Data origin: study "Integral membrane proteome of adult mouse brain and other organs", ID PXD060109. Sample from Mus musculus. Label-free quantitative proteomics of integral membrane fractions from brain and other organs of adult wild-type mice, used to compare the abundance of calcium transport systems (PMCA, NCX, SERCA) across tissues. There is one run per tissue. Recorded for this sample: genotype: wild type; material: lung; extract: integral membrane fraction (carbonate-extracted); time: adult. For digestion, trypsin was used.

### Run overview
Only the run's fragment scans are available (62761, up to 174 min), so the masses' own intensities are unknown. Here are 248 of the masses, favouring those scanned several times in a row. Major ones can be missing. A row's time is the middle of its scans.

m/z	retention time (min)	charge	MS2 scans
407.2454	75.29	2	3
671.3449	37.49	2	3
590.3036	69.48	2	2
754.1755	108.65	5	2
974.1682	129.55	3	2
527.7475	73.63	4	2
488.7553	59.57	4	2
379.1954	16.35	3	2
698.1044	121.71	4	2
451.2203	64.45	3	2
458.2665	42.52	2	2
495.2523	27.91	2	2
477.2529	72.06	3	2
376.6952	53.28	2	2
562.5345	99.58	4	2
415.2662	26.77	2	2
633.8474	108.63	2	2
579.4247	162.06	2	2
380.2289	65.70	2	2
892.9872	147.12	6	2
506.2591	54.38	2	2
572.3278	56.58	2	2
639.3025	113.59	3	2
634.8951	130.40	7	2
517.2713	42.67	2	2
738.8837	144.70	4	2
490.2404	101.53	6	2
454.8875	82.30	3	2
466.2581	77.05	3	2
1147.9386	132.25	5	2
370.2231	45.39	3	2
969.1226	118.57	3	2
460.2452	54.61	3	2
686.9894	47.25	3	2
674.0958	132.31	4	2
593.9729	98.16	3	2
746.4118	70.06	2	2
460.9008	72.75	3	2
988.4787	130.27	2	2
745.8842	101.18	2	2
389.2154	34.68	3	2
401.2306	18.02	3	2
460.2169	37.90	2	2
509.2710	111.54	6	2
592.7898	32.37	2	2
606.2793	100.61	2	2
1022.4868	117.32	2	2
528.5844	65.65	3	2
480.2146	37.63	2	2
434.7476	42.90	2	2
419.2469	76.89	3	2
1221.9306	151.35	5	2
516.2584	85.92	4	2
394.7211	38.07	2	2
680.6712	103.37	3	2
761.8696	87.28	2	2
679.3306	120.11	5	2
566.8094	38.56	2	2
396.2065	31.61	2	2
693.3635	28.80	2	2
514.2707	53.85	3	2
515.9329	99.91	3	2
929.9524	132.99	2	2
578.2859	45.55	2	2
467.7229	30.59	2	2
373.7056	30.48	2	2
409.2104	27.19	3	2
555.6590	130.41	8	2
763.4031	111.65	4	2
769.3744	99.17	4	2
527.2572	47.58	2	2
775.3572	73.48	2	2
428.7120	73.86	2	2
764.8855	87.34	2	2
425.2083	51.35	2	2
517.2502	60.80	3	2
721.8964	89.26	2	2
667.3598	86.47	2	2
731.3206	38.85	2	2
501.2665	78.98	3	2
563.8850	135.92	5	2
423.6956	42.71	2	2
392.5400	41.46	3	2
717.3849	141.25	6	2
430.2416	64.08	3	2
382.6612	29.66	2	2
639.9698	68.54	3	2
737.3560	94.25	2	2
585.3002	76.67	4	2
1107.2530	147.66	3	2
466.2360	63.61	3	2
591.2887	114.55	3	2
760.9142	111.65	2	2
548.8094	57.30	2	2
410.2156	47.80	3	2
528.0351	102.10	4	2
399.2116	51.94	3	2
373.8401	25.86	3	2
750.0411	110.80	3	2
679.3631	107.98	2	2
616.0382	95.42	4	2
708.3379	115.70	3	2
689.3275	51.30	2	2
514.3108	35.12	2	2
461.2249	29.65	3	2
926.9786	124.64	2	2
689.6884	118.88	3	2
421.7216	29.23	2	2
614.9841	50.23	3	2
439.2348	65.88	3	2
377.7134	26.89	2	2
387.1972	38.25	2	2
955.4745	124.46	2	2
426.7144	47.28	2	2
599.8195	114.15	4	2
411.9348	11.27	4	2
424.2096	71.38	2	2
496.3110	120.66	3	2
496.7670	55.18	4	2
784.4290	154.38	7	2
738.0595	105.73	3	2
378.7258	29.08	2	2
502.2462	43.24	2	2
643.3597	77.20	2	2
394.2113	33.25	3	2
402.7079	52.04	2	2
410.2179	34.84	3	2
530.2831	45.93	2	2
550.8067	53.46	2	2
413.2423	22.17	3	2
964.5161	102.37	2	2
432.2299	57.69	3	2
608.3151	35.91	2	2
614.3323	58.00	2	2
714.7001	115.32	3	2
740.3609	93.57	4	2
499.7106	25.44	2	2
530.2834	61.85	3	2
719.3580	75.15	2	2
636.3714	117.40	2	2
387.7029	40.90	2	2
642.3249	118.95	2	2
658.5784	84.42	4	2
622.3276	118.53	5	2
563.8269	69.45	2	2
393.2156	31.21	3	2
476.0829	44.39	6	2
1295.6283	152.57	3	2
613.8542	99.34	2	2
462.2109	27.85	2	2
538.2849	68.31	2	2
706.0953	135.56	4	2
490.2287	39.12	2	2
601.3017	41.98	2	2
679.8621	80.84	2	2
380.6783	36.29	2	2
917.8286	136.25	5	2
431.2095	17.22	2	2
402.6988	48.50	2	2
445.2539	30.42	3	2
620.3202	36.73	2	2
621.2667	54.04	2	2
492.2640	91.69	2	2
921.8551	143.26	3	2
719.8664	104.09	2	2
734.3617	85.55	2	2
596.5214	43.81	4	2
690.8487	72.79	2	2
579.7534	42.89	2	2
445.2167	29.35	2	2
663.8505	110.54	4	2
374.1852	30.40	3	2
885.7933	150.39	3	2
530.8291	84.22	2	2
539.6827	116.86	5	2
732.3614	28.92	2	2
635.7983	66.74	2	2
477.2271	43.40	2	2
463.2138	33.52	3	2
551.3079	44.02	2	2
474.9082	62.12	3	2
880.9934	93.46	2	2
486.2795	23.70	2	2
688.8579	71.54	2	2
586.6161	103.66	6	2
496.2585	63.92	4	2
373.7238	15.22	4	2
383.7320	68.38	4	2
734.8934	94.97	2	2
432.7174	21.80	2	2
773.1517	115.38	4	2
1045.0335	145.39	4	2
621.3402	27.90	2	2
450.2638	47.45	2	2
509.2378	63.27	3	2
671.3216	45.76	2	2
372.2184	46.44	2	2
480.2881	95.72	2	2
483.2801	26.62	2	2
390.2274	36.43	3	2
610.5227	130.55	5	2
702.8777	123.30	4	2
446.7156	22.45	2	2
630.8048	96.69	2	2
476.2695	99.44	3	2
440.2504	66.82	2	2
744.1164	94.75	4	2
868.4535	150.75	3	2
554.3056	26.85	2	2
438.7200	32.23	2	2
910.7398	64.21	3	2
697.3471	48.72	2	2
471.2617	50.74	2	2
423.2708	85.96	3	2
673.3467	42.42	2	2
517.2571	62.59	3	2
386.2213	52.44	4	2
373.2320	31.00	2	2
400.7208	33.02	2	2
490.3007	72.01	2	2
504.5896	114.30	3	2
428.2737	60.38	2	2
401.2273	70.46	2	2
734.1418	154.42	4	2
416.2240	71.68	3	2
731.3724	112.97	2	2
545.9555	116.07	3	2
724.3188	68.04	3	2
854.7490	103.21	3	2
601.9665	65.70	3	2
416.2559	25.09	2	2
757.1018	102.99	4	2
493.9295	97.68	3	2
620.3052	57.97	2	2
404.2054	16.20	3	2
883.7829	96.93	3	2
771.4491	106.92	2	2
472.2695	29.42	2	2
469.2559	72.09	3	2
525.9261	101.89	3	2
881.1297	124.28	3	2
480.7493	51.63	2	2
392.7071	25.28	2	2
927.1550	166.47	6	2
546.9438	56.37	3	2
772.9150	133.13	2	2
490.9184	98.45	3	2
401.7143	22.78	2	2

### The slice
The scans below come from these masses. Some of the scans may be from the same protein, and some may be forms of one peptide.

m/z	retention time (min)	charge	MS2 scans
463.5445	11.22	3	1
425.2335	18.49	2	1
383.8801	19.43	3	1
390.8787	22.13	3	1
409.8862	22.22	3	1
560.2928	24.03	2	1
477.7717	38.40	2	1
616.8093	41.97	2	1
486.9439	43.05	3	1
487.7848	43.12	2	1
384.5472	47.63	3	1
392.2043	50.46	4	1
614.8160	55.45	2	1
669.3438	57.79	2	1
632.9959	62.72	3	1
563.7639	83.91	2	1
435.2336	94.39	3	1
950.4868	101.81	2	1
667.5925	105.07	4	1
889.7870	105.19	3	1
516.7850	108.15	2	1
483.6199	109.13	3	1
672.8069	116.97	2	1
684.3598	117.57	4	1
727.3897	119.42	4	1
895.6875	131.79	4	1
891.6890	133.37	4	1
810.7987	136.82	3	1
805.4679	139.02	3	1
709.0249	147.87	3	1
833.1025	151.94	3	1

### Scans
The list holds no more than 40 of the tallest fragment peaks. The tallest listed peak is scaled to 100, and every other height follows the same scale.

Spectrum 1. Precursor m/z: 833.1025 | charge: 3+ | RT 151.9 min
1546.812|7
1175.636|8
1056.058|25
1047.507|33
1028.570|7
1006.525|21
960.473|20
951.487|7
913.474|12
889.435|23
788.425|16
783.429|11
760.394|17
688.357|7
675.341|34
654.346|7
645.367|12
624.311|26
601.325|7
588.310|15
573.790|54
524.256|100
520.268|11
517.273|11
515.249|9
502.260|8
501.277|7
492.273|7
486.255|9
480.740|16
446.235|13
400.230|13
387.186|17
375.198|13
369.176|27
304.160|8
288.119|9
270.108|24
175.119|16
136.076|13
Fragment ions:
y1 +R 175.119
y3 +PQ 400.230
y4 +T 501.277
y5 +S 588.310
y6 +S 675.341
y7 +L 788.425
y8 +Y 951.487
y15^2 913.474
y17^2 +SV 1006.525
y18^2 +V 1056.058
b3 +[+42.0106]-SAS 288.119
b4 +V 387.186
b5 +V 486.255
b10 1028.570
b11 +F 1175.636
b14 +LEE 1546.812
b3-18 270.108
b4-18 369.176
b7-18 654.346
Imm-Y 136.076
Sequence: [+42.0106]-SASVVSVISRFLEEYLSSTPQR (firm)

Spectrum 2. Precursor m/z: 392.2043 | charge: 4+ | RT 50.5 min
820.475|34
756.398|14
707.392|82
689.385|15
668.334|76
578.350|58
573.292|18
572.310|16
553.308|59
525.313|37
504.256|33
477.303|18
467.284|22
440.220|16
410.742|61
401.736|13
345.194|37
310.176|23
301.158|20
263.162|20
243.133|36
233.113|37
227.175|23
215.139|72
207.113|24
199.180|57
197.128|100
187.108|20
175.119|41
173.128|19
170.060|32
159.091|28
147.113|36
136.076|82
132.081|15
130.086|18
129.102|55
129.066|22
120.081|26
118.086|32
Fragment ions:
y1 +K 147.113
y2 +Y 310.176
y4 +YV 572.310
b2 +[+57.0215]-SR 301.158
y1-18 129.102
y1-17 130.086
Imm-Y 136.076
Sequence: [+57.0215]-SRKESYSVYVYK (speculative) / SRK[+57.0215]ESYSVYVYK (speculative)

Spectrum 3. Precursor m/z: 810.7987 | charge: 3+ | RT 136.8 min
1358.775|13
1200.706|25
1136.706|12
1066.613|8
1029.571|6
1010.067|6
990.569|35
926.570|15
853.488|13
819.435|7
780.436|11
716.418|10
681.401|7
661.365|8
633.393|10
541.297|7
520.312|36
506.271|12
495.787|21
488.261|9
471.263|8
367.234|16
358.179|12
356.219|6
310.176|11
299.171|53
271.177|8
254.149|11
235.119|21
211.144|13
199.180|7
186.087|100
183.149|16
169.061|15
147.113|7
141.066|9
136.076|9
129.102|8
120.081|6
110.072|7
Fragment ions:
y1 +K 147.113
y2 +Y 310.176
y4 +PL 520.312
y5 +L 633.393
y6 +M[+15.9949] 780.436
y8 +PI 990.569
y8^2 495.787
y10 +PL 1200.706
y12 +SA 1358.775
y15^2 +PHL 853.488
y18^2 +EIA 1010.067
y19^2 +L 1066.613
b2 +AN 186.087
b3 +L 299.171
b5 +LE 541.297
y1-18 129.102
y8-64 926.570
y10-64 1136.706
b2-17 169.061
b9-18^2 471.263
a3 271.177
int PL-28 183.149
int PL 211.144
int PH 235.119
int LLE 356.219
int PIM[+15.9949] 358.179
int PHLSA 506.271
int PLPIM[+15.9949]L 681.401
Imm-H 110.072
Imm-Y 136.076
Sequence: ANLLEIAPHLSAPLPIM[+15.9949]LPLYK (firm)

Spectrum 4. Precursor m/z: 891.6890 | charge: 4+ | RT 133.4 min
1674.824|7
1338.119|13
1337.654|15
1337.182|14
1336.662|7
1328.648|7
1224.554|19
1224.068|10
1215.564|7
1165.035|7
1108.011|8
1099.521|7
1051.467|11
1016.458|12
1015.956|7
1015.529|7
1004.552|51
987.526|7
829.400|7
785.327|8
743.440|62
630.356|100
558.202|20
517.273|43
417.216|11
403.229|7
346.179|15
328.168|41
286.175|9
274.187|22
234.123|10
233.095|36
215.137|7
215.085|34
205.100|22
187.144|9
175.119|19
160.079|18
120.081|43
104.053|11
Fragment ions:
y1 +R 175.119
y2 +V 274.187
y3 +E 403.229
y4 +N 517.273
y5 +L 630.356
y6 +I 743.440
y8 +NF 1004.552
y14 1674.824
y23^2 1336.662
b2 +MT 233.095
b3 +I 346.179
b4 +A 417.216
y8-17 987.526
y14-17^2 829.400
b2-18 215.085
b3-18 328.168
a2 205.100
int TI-28 187.144
int TI 215.137
int TIA 286.175
int PSEED 558.202
Imm-M 104.053
Imm-F 120.081
Sequence: MTIAGTTDTPTDVTHHPIPSEEDINFILNEVR (good)

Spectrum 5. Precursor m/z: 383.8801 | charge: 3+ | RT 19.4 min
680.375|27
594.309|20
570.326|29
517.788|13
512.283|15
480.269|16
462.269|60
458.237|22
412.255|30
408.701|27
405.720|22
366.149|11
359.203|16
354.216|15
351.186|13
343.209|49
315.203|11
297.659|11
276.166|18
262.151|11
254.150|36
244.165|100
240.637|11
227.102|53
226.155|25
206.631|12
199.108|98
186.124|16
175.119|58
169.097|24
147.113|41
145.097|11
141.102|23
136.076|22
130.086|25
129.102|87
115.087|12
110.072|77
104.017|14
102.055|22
Fragment ions:
y1 +K 147.113
y2 +P 244.165
y3 +A 315.203
y4 +P 412.255
y4^2 206.631
y6 +SA 570.326
y8^3 +AK[+57.0215] 276.166
y9^2 +P 462.269
b2 +PE 227.102
y1-18 129.102
y1-17 130.086
y2-18 226.155
y10-18^2 517.788
a2 199.108
int PAK[+57.0215]SA 512.283
Imm-E 102.055
Sequence: PEPAK[+57.0215]SAPAPK (fair)

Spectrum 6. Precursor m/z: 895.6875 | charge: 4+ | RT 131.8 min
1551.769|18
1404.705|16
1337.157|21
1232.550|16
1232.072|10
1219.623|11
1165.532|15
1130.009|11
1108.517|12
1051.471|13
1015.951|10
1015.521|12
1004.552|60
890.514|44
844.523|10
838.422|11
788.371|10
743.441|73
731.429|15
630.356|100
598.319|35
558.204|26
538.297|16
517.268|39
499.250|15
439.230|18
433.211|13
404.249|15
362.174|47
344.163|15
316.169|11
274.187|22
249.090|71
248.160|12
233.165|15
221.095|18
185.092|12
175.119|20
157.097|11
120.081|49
Relative to scan 4, the neutral mass is about 15.99 Da heavier. The peaks in common include scan 4's y1, y2, y4, y5, y6 and y8. Shifted by that mass: scan 4's b2 to 249.090, b3 to 362.174, b4 to 433.211.
Fragment ions:
y1 +R 175.119
y2 +V 274.187
y4 +NE 517.268
y5 +L 630.356
y6 +I 743.441
y7 +F 890.514
y8 +N 1004.552
b2 +M[+15.9949]T 249.090
b3 +I 362.174
b4 +A 433.211
b2-64 185.092
b3-18 344.163
b22-18^2 1165.532
a2 221.095
int PSEED 558.204
Imm-F 120.081
Sequence: M[+15.9949]TIAGTTDTPTDVTHHPIPSEEDINFILNEVR (good)

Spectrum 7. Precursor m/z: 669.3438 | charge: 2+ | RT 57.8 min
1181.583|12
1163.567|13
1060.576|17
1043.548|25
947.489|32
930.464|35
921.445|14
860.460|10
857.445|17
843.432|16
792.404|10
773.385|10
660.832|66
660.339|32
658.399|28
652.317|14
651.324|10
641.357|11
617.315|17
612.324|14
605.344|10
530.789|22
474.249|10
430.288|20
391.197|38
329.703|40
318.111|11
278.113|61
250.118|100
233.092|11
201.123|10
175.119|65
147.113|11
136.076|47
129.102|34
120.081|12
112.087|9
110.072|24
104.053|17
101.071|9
Fragment ions:
y1 +R 175.119
y3 +VR 430.288
y5 +VE 658.399
y5^2 329.703
y7 +SD 860.460
y8 +S 947.489
y8^2 474.249
y9 +L 1060.576
y9^2 530.789
y10^2 +Y 612.324
b2 +NY 278.113
b3 +L 391.197
b10 1163.567
y7-17 843.432
y8-17 930.464
y9-17 1043.548
a2 250.118
parent-18^2 660.339
parent-17^2 660.832
int LS 201.123
Imm-R-17 112.087
Imm-Y 136.076
Sequence: NYLSSDVEVRR (firm)

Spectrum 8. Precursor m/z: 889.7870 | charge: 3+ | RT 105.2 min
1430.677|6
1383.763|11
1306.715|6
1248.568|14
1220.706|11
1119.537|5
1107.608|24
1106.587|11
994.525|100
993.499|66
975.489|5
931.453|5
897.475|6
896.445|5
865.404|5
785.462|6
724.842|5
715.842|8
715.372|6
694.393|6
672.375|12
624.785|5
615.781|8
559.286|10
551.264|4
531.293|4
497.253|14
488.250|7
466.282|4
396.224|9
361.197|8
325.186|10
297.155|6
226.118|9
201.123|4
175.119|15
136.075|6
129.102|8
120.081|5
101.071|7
Fragment ions:
y3 +RYK 466.282
y5 +ID 694.393
y7 +SD 896.445
y8 +P 993.499
y8^2 497.253
y9 +L 1106.587
y11 +SL 1306.715
b6 715.372
b8 +TD 931.453
b10 +ST 1119.537
b11 +E 1248.568
b11^2 624.785
b13^2 +IS 724.842
y1-18 129.102
y8-18 975.489
y8-18^2 488.250
b10-18^2 551.264
b11-18^2 615.781
b13-18 1430.677
b13-18^2 715.842
int IS 201.123
Imm-Q 101.071
Imm-Y 136.075
Sequence: SRTEQLTDSTEISLLPSDIDRYK (firm)
Probably co-isolated: APQVYILPPPAEQLSR/2 at m/z 889.99, with y1 175.119, b3 297.155, b4 396.224, b5 559.286, b6 672.375, y8 897.475, y9 994.525, y10 1107.608, y11 1220.706, y12 1383.763

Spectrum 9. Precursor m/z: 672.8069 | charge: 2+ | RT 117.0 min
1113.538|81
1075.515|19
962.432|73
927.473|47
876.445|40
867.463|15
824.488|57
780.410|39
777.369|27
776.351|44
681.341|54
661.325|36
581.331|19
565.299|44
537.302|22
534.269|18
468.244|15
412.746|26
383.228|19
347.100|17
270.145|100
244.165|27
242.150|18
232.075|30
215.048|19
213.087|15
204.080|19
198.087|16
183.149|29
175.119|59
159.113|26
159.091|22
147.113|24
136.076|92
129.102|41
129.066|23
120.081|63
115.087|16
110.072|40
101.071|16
Fragment ions:
y1 +R 175.119
y4 +LMD 534.269
y5 +F 681.341
y6 +V 780.410
y7 +F 927.473
y9 +GE 1113.538
b2 +AC[+57.0215] 232.075
a2 204.080
int C[+57.0215]GE 347.100
Imm-F 120.081
Sequence: AC[+57.0215]GEFVFLMDR (firm)

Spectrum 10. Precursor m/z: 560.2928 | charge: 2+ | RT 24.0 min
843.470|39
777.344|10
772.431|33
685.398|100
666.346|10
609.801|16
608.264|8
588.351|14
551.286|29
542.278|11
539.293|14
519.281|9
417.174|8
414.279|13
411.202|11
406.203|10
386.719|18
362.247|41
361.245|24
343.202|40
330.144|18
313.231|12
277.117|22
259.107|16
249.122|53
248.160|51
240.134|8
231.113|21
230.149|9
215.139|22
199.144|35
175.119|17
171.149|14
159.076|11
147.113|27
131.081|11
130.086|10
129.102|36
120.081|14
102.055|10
Fragment ions:
y1 +K 147.113
y5 588.351
y6 +P 685.398
y6^2 343.202
y7 +S 772.431
y7^2 386.719
y8 +A 843.470
b2 +EF 277.117
y1-18 129.102
y1-17 130.086
b2-18 259.107
b3-18 330.144
b4-18 417.174
a1 102.055
a2 249.122
parent-18^2 551.286
int AS-28 131.081
int AS 159.076
int PGQQ 411.202
int PGQQK 539.293
Imm-F 120.081
Sequence: EFASPGQQKK (firm)

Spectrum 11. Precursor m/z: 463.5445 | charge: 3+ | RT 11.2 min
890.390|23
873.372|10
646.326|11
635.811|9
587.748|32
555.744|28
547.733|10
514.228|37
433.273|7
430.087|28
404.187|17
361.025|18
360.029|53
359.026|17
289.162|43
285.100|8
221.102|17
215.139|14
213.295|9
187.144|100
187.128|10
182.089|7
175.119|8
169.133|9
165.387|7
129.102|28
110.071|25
Fragment ions:
y1 +R 175.119
y2 +N 289.162
y3 +D 404.187
y5 +NK 646.326
y7 +DE 890.390
y8^2 +H 514.228
y9^2 +M[+15.9949] 587.748
b2 +TI 215.139
y7-17 873.372
a2 187.144
int M[+15.9949]H 285.100
Imm-H 110.071
Sequence: TIM[+15.9949]HDENKDNR (firm)

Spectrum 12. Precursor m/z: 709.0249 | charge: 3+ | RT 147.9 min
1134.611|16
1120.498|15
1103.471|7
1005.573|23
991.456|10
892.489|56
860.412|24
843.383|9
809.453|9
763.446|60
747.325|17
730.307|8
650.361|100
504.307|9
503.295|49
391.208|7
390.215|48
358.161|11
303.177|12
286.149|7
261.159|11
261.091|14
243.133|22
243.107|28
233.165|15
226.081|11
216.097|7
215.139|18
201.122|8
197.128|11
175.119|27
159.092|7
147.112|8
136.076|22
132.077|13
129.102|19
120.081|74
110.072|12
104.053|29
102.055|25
Fragment ions:
y1 +R 175.119
y2 +Q 303.177
y4 +LS 503.295
y5 +F 650.361
y6 +I 763.446
y7 +E 892.489
y8 +L 1005.573
y9 +E 1134.611
b2 +NQ 243.107
b6 747.325
b7 +L 860.412
b8 +M 991.456
b9 +E 1120.498
y2-17 286.149
b2-17 226.081
b6-17 730.307
b7-17 843.383
b9-17 1103.471
int LS 201.122
int EL-28 215.139
int SQ 216.097
int FI-28 233.165
int EL 243.133
int ME 261.091
int FI 261.159
int IDE 358.161
Imm-E 102.055
Imm-M 104.053
Imm-F 120.081
Sequence: NQFIDELMELEIFLSQR (firm)

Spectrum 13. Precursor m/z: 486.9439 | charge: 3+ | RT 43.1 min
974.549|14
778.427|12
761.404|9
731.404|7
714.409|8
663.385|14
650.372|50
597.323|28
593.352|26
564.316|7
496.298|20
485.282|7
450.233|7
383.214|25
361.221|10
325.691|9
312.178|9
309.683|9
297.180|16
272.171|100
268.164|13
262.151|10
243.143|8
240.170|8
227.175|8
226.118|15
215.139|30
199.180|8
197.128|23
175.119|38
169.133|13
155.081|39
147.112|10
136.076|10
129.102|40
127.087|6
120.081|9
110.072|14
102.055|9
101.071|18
Fragment ions:
y1 +R 175.119
y2 +H 312.178
y3 +A 383.214
y4 +L 496.298
y5 +P 593.352
y5^2 297.180
y6 +G 650.372
y6^2 325.691
y7 +Q 778.427
y9 +PV 974.549
b4^2 243.143
y7-17 761.404
b5-18 564.316
b6-18 663.385
a1 102.055
a2 215.139
int GP-28 127.087
int GP 155.081
int PV-28 169.133
int PV 197.128
int GPL 268.164
Imm-Q 101.071
Imm-H 110.072
Sequence: ELNKPVQGPLAHR (firm)

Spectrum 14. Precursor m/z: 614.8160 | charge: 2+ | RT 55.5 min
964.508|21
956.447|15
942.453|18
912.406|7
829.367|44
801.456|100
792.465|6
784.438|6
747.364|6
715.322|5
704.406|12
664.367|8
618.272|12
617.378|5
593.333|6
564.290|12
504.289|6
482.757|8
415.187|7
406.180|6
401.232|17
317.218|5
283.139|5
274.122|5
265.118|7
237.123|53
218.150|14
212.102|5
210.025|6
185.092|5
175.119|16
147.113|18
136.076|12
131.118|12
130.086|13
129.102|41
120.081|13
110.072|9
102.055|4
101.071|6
Fragment ions:
y1 +K 147.113
y2 +A 218.150
y3 +V 317.218
y5 +FE 593.333
y6 +A 664.367
y7 +K 792.465
y9 +GD 964.508
y9^2 482.757
y10^2 +Y 564.290
b2 +TY 265.118
b8 912.406
y1-18 129.102
y1-17 130.086
a2 237.123
Imm-E 102.055
Imm-F 120.081
Imm-Y 136.076
Sequence: TYGDKAFEVAK (firm)

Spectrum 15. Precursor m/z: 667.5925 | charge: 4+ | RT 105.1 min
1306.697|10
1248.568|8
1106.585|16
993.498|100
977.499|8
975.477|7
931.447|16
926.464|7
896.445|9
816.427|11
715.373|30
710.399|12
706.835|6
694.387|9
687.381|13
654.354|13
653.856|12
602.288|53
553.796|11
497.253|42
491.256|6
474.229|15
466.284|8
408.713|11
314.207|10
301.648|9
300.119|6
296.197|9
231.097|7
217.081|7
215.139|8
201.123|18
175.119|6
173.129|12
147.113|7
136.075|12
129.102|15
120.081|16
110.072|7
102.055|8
Same neutral mass as scan 8, at another charge and at about the same time. Recurring here: scan 8's b8, b11, y5, y7, y8, y8^2, y9 and y11.
Fragment ions:
y1 +K 147.113
y5 694.387
y7 +SD 896.445
y8 +P 993.498
y8^2 497.253
y9 +L 1106.585
y9^2 553.796
y11 +SL 1306.697
y11^2 653.856
y12^2 +I 710.399
y16^2 926.464
b4 474.229
b5 +Q 602.288
b5^2 301.648
b6 +L 715.373
b7 +T 816.427
b7^2 408.713
b8 +D 931.447
b11 +STE 1248.568
y1-18 129.102
a6 687.381
int IS-28 173.129
int IS 201.123
int LT 215.139
int TD 217.081
int TE 231.097
int ISL-18 296.197
int PSD 300.119
int ISL 314.207
Imm-E 102.055
Imm-Y 136.075
y11^2+i 654.354
Sequence: SRTEQLTDSTEISLLPSDIDRYK (firm)

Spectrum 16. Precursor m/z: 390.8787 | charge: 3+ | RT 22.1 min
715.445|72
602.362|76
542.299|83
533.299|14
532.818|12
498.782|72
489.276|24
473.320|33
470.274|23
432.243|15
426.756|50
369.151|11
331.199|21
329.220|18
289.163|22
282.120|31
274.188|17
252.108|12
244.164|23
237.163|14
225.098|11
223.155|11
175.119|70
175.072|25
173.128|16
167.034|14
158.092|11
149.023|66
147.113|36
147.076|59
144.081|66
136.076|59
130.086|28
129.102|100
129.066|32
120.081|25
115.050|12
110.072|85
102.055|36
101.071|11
Fragment ions:
y1 +R 175.119
y2 +V 274.188
y4 +AK 473.320
y4^2 237.163
y5 +E 602.362
y6 +L 715.445
y7^2 +H 426.756
y8^2 +S 470.274
y9^2 +G 498.782
y10^2 +S 542.299
b2 +SS 175.072
y1-17 158.092
y10-18^2 533.299
a2 147.076
int SH 225.098
int GSH 282.120
int SGSH 369.151
Imm-E 102.055
Imm-H 110.072
Sequence: SSGSHLEAKVR (firm)

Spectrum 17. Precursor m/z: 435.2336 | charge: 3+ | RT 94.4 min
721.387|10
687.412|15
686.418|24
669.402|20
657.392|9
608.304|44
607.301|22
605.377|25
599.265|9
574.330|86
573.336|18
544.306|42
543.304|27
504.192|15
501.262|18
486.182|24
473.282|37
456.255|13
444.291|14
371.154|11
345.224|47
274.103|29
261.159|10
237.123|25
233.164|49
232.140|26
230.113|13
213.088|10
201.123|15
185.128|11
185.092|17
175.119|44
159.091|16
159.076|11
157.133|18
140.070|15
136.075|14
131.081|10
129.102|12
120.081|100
Fragment ions:
y1 +R 175.119
y2 +G 232.140
y3 +I 345.224
y4 +Q 473.282
y5 +T 574.330
y6 +L 687.412
b5 504.192
y4-17 456.255
y6-18 669.402
b2-18 213.088
b4-18 371.154
b5-18 486.182
b6-18 599.265
int SAD 274.103
Sequence: ETSADILTQIGR (firm)

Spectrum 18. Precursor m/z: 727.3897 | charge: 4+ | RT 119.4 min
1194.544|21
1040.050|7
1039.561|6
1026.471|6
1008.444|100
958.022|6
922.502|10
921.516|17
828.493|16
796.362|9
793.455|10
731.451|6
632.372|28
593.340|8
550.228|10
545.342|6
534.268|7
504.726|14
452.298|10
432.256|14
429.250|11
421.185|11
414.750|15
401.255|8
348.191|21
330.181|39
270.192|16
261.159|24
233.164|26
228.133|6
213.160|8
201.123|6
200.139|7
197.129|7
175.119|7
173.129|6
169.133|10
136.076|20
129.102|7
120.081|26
Fragment ions:
y1 +R 175.119
y4 +GSL 432.256
y5 +L 545.342
y6 +S 632.372
y8 +PV 828.493
y8^2 414.750
y18^2 922.502
y19^2 +A 958.022
y20^2 +Y 1039.561
b2 +LS 201.123
y2-18 270.192
a2 173.129
Imm-F 120.081
Imm-Y 136.076
Sequence: LSAAAQSTVYAFSARPLTGGEPVSLGSLR (good)
Probably co-isolated: LFSVPDFVGDAC[+57.0215]K/2 at m/z 727.85, with b2 261.159, b3 348.191, y5 550.228, y7 796.362, y9 1008.444, y11 1194.544

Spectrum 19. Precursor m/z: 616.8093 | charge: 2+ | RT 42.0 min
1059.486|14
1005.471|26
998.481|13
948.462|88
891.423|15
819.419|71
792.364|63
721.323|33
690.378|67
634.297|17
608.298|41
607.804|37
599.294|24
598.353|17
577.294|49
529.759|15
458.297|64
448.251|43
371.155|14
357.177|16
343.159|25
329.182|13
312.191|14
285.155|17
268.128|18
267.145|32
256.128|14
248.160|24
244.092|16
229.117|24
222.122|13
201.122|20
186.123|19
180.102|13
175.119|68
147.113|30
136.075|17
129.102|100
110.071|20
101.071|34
Fragment ions:
y1 +R 175.119
y4 +TAT 448.251
y5 +E 577.294
y6 +L 690.378
y7 +E 819.419
y8 +E 948.462
b2 +[+27.9949]-KQ 285.155
y9-17 1059.486
b2-18 267.145
b2-17 268.128
a1 129.102
parent-18^2 607.804
parent-17^2 608.298
Imm-Q 101.071
Sequence: [+27.9949]-KQEELETATR (speculative) / K[+27.9949]QEELETATR (speculative)

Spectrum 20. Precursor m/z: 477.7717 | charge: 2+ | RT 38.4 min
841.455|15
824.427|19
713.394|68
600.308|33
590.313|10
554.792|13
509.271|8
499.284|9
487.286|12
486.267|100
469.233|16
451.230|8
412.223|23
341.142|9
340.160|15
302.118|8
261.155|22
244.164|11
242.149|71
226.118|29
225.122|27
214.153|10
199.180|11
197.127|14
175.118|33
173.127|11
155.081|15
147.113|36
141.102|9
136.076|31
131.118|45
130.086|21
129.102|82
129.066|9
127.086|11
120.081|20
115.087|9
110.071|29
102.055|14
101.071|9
Fragment ions:
y1 +K 147.113
y2 +N 261.155
y4 +PQ 486.267
y5 +N 600.308
y6 +I 713.394
y7 +Q 841.455
b2 +IQ 242.149
y1-18 129.102
y1-17 130.086
y7-17 824.427
b2-17 225.122
a2 214.153
int PQ 226.118
int NPQ 340.160
Imm-Q 101.071
Sequence: IQINPQNK (firm)

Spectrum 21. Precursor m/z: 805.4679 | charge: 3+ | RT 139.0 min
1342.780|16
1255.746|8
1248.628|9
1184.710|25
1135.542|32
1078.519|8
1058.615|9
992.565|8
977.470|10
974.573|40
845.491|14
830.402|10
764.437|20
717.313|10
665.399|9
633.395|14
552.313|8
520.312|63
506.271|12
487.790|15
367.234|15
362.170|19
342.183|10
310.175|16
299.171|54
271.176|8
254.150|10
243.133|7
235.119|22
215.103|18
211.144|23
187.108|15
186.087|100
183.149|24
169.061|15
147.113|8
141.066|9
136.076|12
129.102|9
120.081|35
Compared with scan 3, this peptide measures about 15.99 Da lighter. Shared peaks include that scan's b2, b3, y1, y2, y4 and y5. Moved by the same mass, divided by the ion's charge: that scan's y6 to 764.437, y8 to 974.573, y8^2 to 487.790, y10 to 1184.710, y12 to 1342.780.
Fragment ions:
y1 +K 147.113
y2 +Y 310.175
y4 +PL 520.312
y5 +L 633.395
y6 +M 764.437
y8 +PI 974.573
y8^2 487.790
y10 +PL 1184.710
y11 +A 1255.746
y12 +S 1342.780
y15^2 +PHL 845.491
y19^2 1058.615
b2 +AN 186.087
b3 +L 299.171
y1-18 129.102
b2-17 169.061
a3 271.176
int PL-28 183.149
int PL 211.144
int PH 235.119
int LE 243.133
int PIM 342.183
int PHLSA 506.271
Imm-Y 136.076
Sequence: ANLLEIAPHLSAPLPIMLPLYK (firm)

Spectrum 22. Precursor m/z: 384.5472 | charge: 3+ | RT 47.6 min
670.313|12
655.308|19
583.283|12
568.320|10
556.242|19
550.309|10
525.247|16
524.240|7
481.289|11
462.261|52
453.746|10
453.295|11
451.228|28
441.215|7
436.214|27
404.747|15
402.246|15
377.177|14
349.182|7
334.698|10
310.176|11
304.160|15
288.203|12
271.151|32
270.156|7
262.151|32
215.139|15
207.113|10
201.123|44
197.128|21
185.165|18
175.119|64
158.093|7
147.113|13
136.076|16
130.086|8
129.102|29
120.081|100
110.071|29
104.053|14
Fragment ions:
y1 +R 175.119
y2 +L 288.203
y3 +N 402.246
y4^2 +H 270.156
y6^2 +RL 404.747
y7^2 +D 462.261
y1-17 158.093
y7-17^2 453.746
a2 201.123
Imm-H 110.071
Sequence: DIDRLHNLR (firm)

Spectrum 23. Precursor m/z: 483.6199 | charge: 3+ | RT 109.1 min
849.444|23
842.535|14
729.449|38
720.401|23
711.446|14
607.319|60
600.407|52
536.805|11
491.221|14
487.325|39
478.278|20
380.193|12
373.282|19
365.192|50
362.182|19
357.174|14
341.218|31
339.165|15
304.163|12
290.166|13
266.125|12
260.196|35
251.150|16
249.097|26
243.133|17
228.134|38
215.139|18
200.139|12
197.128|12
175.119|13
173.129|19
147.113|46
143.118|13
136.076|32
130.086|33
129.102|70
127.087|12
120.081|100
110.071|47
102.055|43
Fragment ions:
y1 +K 147.113
y2 +L 260.196
y3 +L 373.282
y4 +N 487.325
y5 +L 600.407
y6 +E 729.449
y7 +L 842.535
b2 +VQ 228.134
b3 +H 365.192
b4 +L 478.278
b5 +E 607.319
b5^2 304.163
b6 +L 720.401
b7 +E 849.444
y1-18 129.102
y1-17 130.086
y6-18 711.446
a2 200.139
int LE-28 215.139
int LE 243.133
int HL 251.150
int QH 266.125
int ELN-18 339.165
int LNL 341.218
int ELN 357.174
int HLE-18 362.182
int HLE 380.193
Imm-E 102.055
Imm-H 110.071
Sequence: VQHLELELNLLK (firm)

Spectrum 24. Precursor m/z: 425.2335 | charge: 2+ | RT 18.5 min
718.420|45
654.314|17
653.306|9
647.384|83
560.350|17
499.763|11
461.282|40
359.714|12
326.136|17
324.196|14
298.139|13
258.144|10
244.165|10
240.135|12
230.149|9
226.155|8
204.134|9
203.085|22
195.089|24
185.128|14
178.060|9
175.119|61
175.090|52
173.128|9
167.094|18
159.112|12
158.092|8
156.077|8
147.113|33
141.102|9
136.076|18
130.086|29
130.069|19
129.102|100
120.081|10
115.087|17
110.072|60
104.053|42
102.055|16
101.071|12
Fragment ions:
y1 +R 175.119
y4 +TGK 461.282
y5 +V 560.350
y6 +S 647.384
y6^2 324.196
y7 +A 718.420
y7^2 359.714
b2 +MA 203.085
y1-17 158.092
a2 175.090
int ASV-18 240.135
int ASV 258.144
Imm-M 104.053
Sequence: MASVTGKR (firm)

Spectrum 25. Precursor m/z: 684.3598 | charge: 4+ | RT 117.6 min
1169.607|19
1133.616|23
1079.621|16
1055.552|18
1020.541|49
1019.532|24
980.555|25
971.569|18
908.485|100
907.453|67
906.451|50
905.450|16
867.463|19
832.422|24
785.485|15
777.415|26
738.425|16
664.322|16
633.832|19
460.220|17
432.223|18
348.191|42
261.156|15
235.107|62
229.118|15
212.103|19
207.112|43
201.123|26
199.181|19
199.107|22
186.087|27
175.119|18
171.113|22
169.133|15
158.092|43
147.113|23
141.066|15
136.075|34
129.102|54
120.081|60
Fragment ions: no ion series assigned
Sequence: unidentified

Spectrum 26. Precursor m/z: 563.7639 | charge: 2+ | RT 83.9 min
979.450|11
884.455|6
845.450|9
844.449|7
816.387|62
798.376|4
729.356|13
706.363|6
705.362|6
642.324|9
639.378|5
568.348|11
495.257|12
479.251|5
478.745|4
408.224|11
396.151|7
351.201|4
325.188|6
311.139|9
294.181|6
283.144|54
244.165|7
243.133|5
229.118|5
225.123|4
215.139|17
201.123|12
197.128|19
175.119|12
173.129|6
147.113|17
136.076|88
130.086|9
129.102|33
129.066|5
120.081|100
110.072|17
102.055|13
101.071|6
Fragment ions:
y1 +K 147.113
y2 +F 294.181
y3 +G 351.201
y4 +G 408.224
y5 +S 495.257
y6 +F 642.324
y7 +S 729.356
y8 +S 816.387
y9 +Y 979.450
b2 +FY 311.139
y1-18 129.102
y1-17 130.086
y8-18 798.376
a2 283.144
Imm-F 120.081
Imm-Y 136.076
Sequence: FYSSFSGGFK (firm)

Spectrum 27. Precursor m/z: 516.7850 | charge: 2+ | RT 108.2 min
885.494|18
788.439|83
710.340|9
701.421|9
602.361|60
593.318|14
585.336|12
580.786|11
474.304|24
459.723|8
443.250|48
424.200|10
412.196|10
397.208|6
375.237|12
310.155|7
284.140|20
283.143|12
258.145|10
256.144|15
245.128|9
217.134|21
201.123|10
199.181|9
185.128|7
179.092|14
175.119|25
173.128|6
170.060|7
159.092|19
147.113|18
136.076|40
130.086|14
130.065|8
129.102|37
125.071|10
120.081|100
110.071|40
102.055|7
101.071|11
Fragment ions:
y1 +R 175.119
y3 +SL 375.237
y4 +V 474.304
y5 +Q 602.361
y6 +W 788.439
y7 +P 885.494
y7^2 443.250
b2 +FP 245.128
y5-17 585.336
a2 217.134
int SL-28 173.128
int SL 201.123
int PW-28 256.144
int PW 284.140
int PWQ 412.196
Imm-Q 101.071
Imm-F 120.081
Imm-W 159.092
Sequence: FPWQVSLR (firm)

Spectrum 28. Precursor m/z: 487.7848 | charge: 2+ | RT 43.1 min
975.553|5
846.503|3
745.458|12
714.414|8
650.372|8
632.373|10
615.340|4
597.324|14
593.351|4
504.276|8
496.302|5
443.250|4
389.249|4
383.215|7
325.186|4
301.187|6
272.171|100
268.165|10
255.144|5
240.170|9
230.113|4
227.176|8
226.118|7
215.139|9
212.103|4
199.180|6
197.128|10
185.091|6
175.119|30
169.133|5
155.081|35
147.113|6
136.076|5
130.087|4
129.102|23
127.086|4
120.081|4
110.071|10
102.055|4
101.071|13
Relative to scan 13, the neutral mass is about 484.25 Da lighter. The peaks in common include scan 13's y1, y3, y4, y5 and y6.
Fragment ions:
y1 +R 175.119
y3 +AH 383.215
y4 +L 496.302
y5 +P 593.351
y6 +G 650.372
b2 +PV 197.128
b3 +Q 325.186
a2 169.133
Imm-Q 101.071
Imm-H 110.071
Sequence: PVQGPLAHR (good)

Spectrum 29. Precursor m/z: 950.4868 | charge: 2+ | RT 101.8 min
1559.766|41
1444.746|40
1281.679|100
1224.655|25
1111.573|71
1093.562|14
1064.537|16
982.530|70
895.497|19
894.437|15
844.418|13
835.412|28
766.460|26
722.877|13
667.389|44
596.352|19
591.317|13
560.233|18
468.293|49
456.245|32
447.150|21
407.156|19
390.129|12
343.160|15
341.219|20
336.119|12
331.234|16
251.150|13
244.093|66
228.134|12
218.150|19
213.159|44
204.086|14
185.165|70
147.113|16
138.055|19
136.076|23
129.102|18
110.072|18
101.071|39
Fragment ions:
y1 +K 147.113
y2 +A 218.150
y3 +L 331.234
y4 +H 468.293
y5 +Q 596.352
y6 +A 667.389
y7 +V 766.460
y8 +E 895.497
y9 +S 982.530
y10 +E 1111.573
y11 +L 1224.655
y12 +G 1281.679
y13 +Y 1444.746
y13^2 722.877
y14 +D 1559.766
y15^2 +Q 844.418
b2 +LV 213.159
b3 +Q 341.219
b4 +D 456.245
y1-18 129.102
y10-18 1093.562
y15-18^2 835.412
a2 185.165
int VQ 228.134
int QD 244.093
int HL 251.150
int DYG 336.119
int VQD 343.160
int QDY 407.156
Imm-Q 101.071
Imm-H 110.072
Imm-Y 136.076
Sequence: LVQDYGLESEVAQHLAK (good)

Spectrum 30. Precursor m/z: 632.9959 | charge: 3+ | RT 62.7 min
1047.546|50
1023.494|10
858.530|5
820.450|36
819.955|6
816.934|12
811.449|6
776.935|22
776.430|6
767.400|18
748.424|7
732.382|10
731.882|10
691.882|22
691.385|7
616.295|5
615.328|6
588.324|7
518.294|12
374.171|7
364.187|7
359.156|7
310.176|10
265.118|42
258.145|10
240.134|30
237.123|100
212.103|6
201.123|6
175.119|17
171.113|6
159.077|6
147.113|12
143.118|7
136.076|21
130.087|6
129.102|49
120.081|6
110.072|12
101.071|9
Fragment ions:
y1 +K 147.113
y2 +Y 310.176
y9 1047.546
y10^2 +K 588.324
y13^2 +SAE 731.882
y14^2 +A 767.400
y15^2 +V 816.934
b2 +TY 265.118
b3 +V 364.187
y1-18 129.102
y1-17 130.087
a2 237.123
int VA-28 143.118
int AS 159.077
int VA 171.113
int EK-18 240.134
int EK 258.145
int ASAE 359.156
Imm-Q 101.071
Imm-Y 136.076
y13^2+i 732.382
Sequence: TYVASAEKPGVNEQLYK (good)

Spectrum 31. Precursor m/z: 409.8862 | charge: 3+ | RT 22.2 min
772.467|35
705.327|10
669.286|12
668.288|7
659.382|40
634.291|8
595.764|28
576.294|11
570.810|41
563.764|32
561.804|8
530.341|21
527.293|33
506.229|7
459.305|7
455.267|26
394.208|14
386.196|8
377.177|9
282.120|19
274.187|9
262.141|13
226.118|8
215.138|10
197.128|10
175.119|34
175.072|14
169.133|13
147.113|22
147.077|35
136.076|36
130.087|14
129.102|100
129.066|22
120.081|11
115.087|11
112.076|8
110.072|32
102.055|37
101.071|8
Against scan 16, the neutral mass is about 57.02 Da heavier. Recurring here: scan 16's b2, y1 and y2. Shifted by that mass, divided by the ion's charge: that scan's y4 to 530.341, y5 to 659.382, y6 to 772.467, y7^2 to 455.267, y9^2 to 527.293.
Fragment ions:
y1 +R 175.119
y2 +V 274.187
y3 +K[+57.0215] 459.305
y4 +A 530.341
y5 +E 659.382
y6 +L 772.467
y7^2 +H 455.267
y9^2 +GS 527.293
y10^2 +S 570.810
b2 +SS 175.072
y10-18^2 561.804
a2 147.077
int GSH 282.120
Imm-E 102.055
Imm-H 110.072
Sequence: SSGSHLEAK[+57.0215]VR (good)

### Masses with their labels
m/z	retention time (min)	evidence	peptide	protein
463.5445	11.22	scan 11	TIM[+15.9949]HDENKDNR	Dock1
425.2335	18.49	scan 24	MASVTGKR	Gpd2
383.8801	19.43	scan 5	PEPAK[+57.0215]SAPAPK (uncertain)	H2bc7 (or a close relative), if the peptide is right
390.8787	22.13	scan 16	SSGSHLEAKVR	Tmem109
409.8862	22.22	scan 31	SSGSHLEAK[+57.0215]VR	Tmem109
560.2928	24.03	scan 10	EFASPGQQKK	Tmem109
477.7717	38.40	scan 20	IQINPQNK	Dad1
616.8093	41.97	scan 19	[+27.9949]-KQEELETATR (only a guess)	Gpd2, if the peptide is right
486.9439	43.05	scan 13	ELNKPVQGPLAHR	Vwa5a
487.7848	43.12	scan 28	PVQGPLAHR	Vwa5a
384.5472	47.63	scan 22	DIDRLHNLR	Dock1
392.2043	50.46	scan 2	[+57.0215]-SRKESYSVYVYK (only a guess)	H2bc7 (or a close relative), if the peptide is right
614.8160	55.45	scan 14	TYGDKAFEVAK	Gpd2
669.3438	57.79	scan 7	NYLSSDVEVRR	Gpd2
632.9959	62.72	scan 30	TYVASAEKPGVNEQLYK	Dock1
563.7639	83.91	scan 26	FYSSFSGGFK	Vwa5a
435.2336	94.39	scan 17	ETSADILTQIGR	Tmem109
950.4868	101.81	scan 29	LVQDYGLESEVAQHLAK	Gpd2
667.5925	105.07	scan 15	SRTEQLTDSTEISLLPSDIDRYK	Gpd2
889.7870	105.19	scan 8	SRTEQLTDSTEISLLPSDIDRYK	Gpd2
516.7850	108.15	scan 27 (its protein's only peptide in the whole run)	FPWQVSLR	Tmprss9 (rests on one peptide)
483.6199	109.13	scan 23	VQHLELELNLLK	Sun1
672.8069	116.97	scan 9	AC[+57.0215]GEFVFLMDR	Vwa5a
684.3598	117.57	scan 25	unknown	-
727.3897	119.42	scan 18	LSAAAQSTVYAFSARPLTGGEPVSLGSLR	Gpx1
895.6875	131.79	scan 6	M[+15.9949]TIAGTTDTPTDVTHHPIPSEEDINFILNEVR	Gpd2
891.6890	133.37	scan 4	MTIAGTTDTPTDVTHHPIPSEEDINFILNEVR	Gpd2
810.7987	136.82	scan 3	ANLLEIAPHLSAPLPIM[+15.9949]LPLYK	Gpd2
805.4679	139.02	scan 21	ANLLEIAPHLSAPLPIMLPLYK	Gpd2
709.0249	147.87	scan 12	NQFIDELMELEIFLSQR	Cdk5rap3
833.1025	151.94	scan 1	[+42.0106]-SASVVSVISRFLEEYLSSTPQR	Dad1

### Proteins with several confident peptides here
- Scans 1 and 20: 2 peptides of Dolichyl-diphosphooligosaccharide--protein glycosyltransferase subunit DAD1 (Dad1, P61804). These scans cover residues 2-23 and 75-82 of its 113 residues.
- Scans 3, 4, 6, 7, 8, 14, 15, 21, 24 and 29: 7 peptides of Glycerol-3-phosphate dehydrogenase, mitochondrial (Gpd2, Q64521). These scans cover residues 145-166, 349-391, 483-518 and 607-629 of its 727 residues. Scan 19 may belong here too.
- Scans 9, 13, 26 and 28: 4 peptides of von Willebrand factor A domain-containing protein 5A (Vwa5a, Q99KC8). These scans cover residues 278-288, 594-606 and 621-630 of its 793 residues.
- Scans 10, 16, 17 and 31: 3 peptides of Voltage-gated monoatomic cation channel TMEM109 (Tmem109, Q3UBX0). These scans cover residues 38-59 and 207-217 of its 243 residues.
- Scans 11, 22 and 30: 3 peptides of Dedicator of cytokinesis protein 1 (Dock1, Q8BUR4). These scans cover residues 271-279, 721-737 and 1186-1196 of its 1865 residues.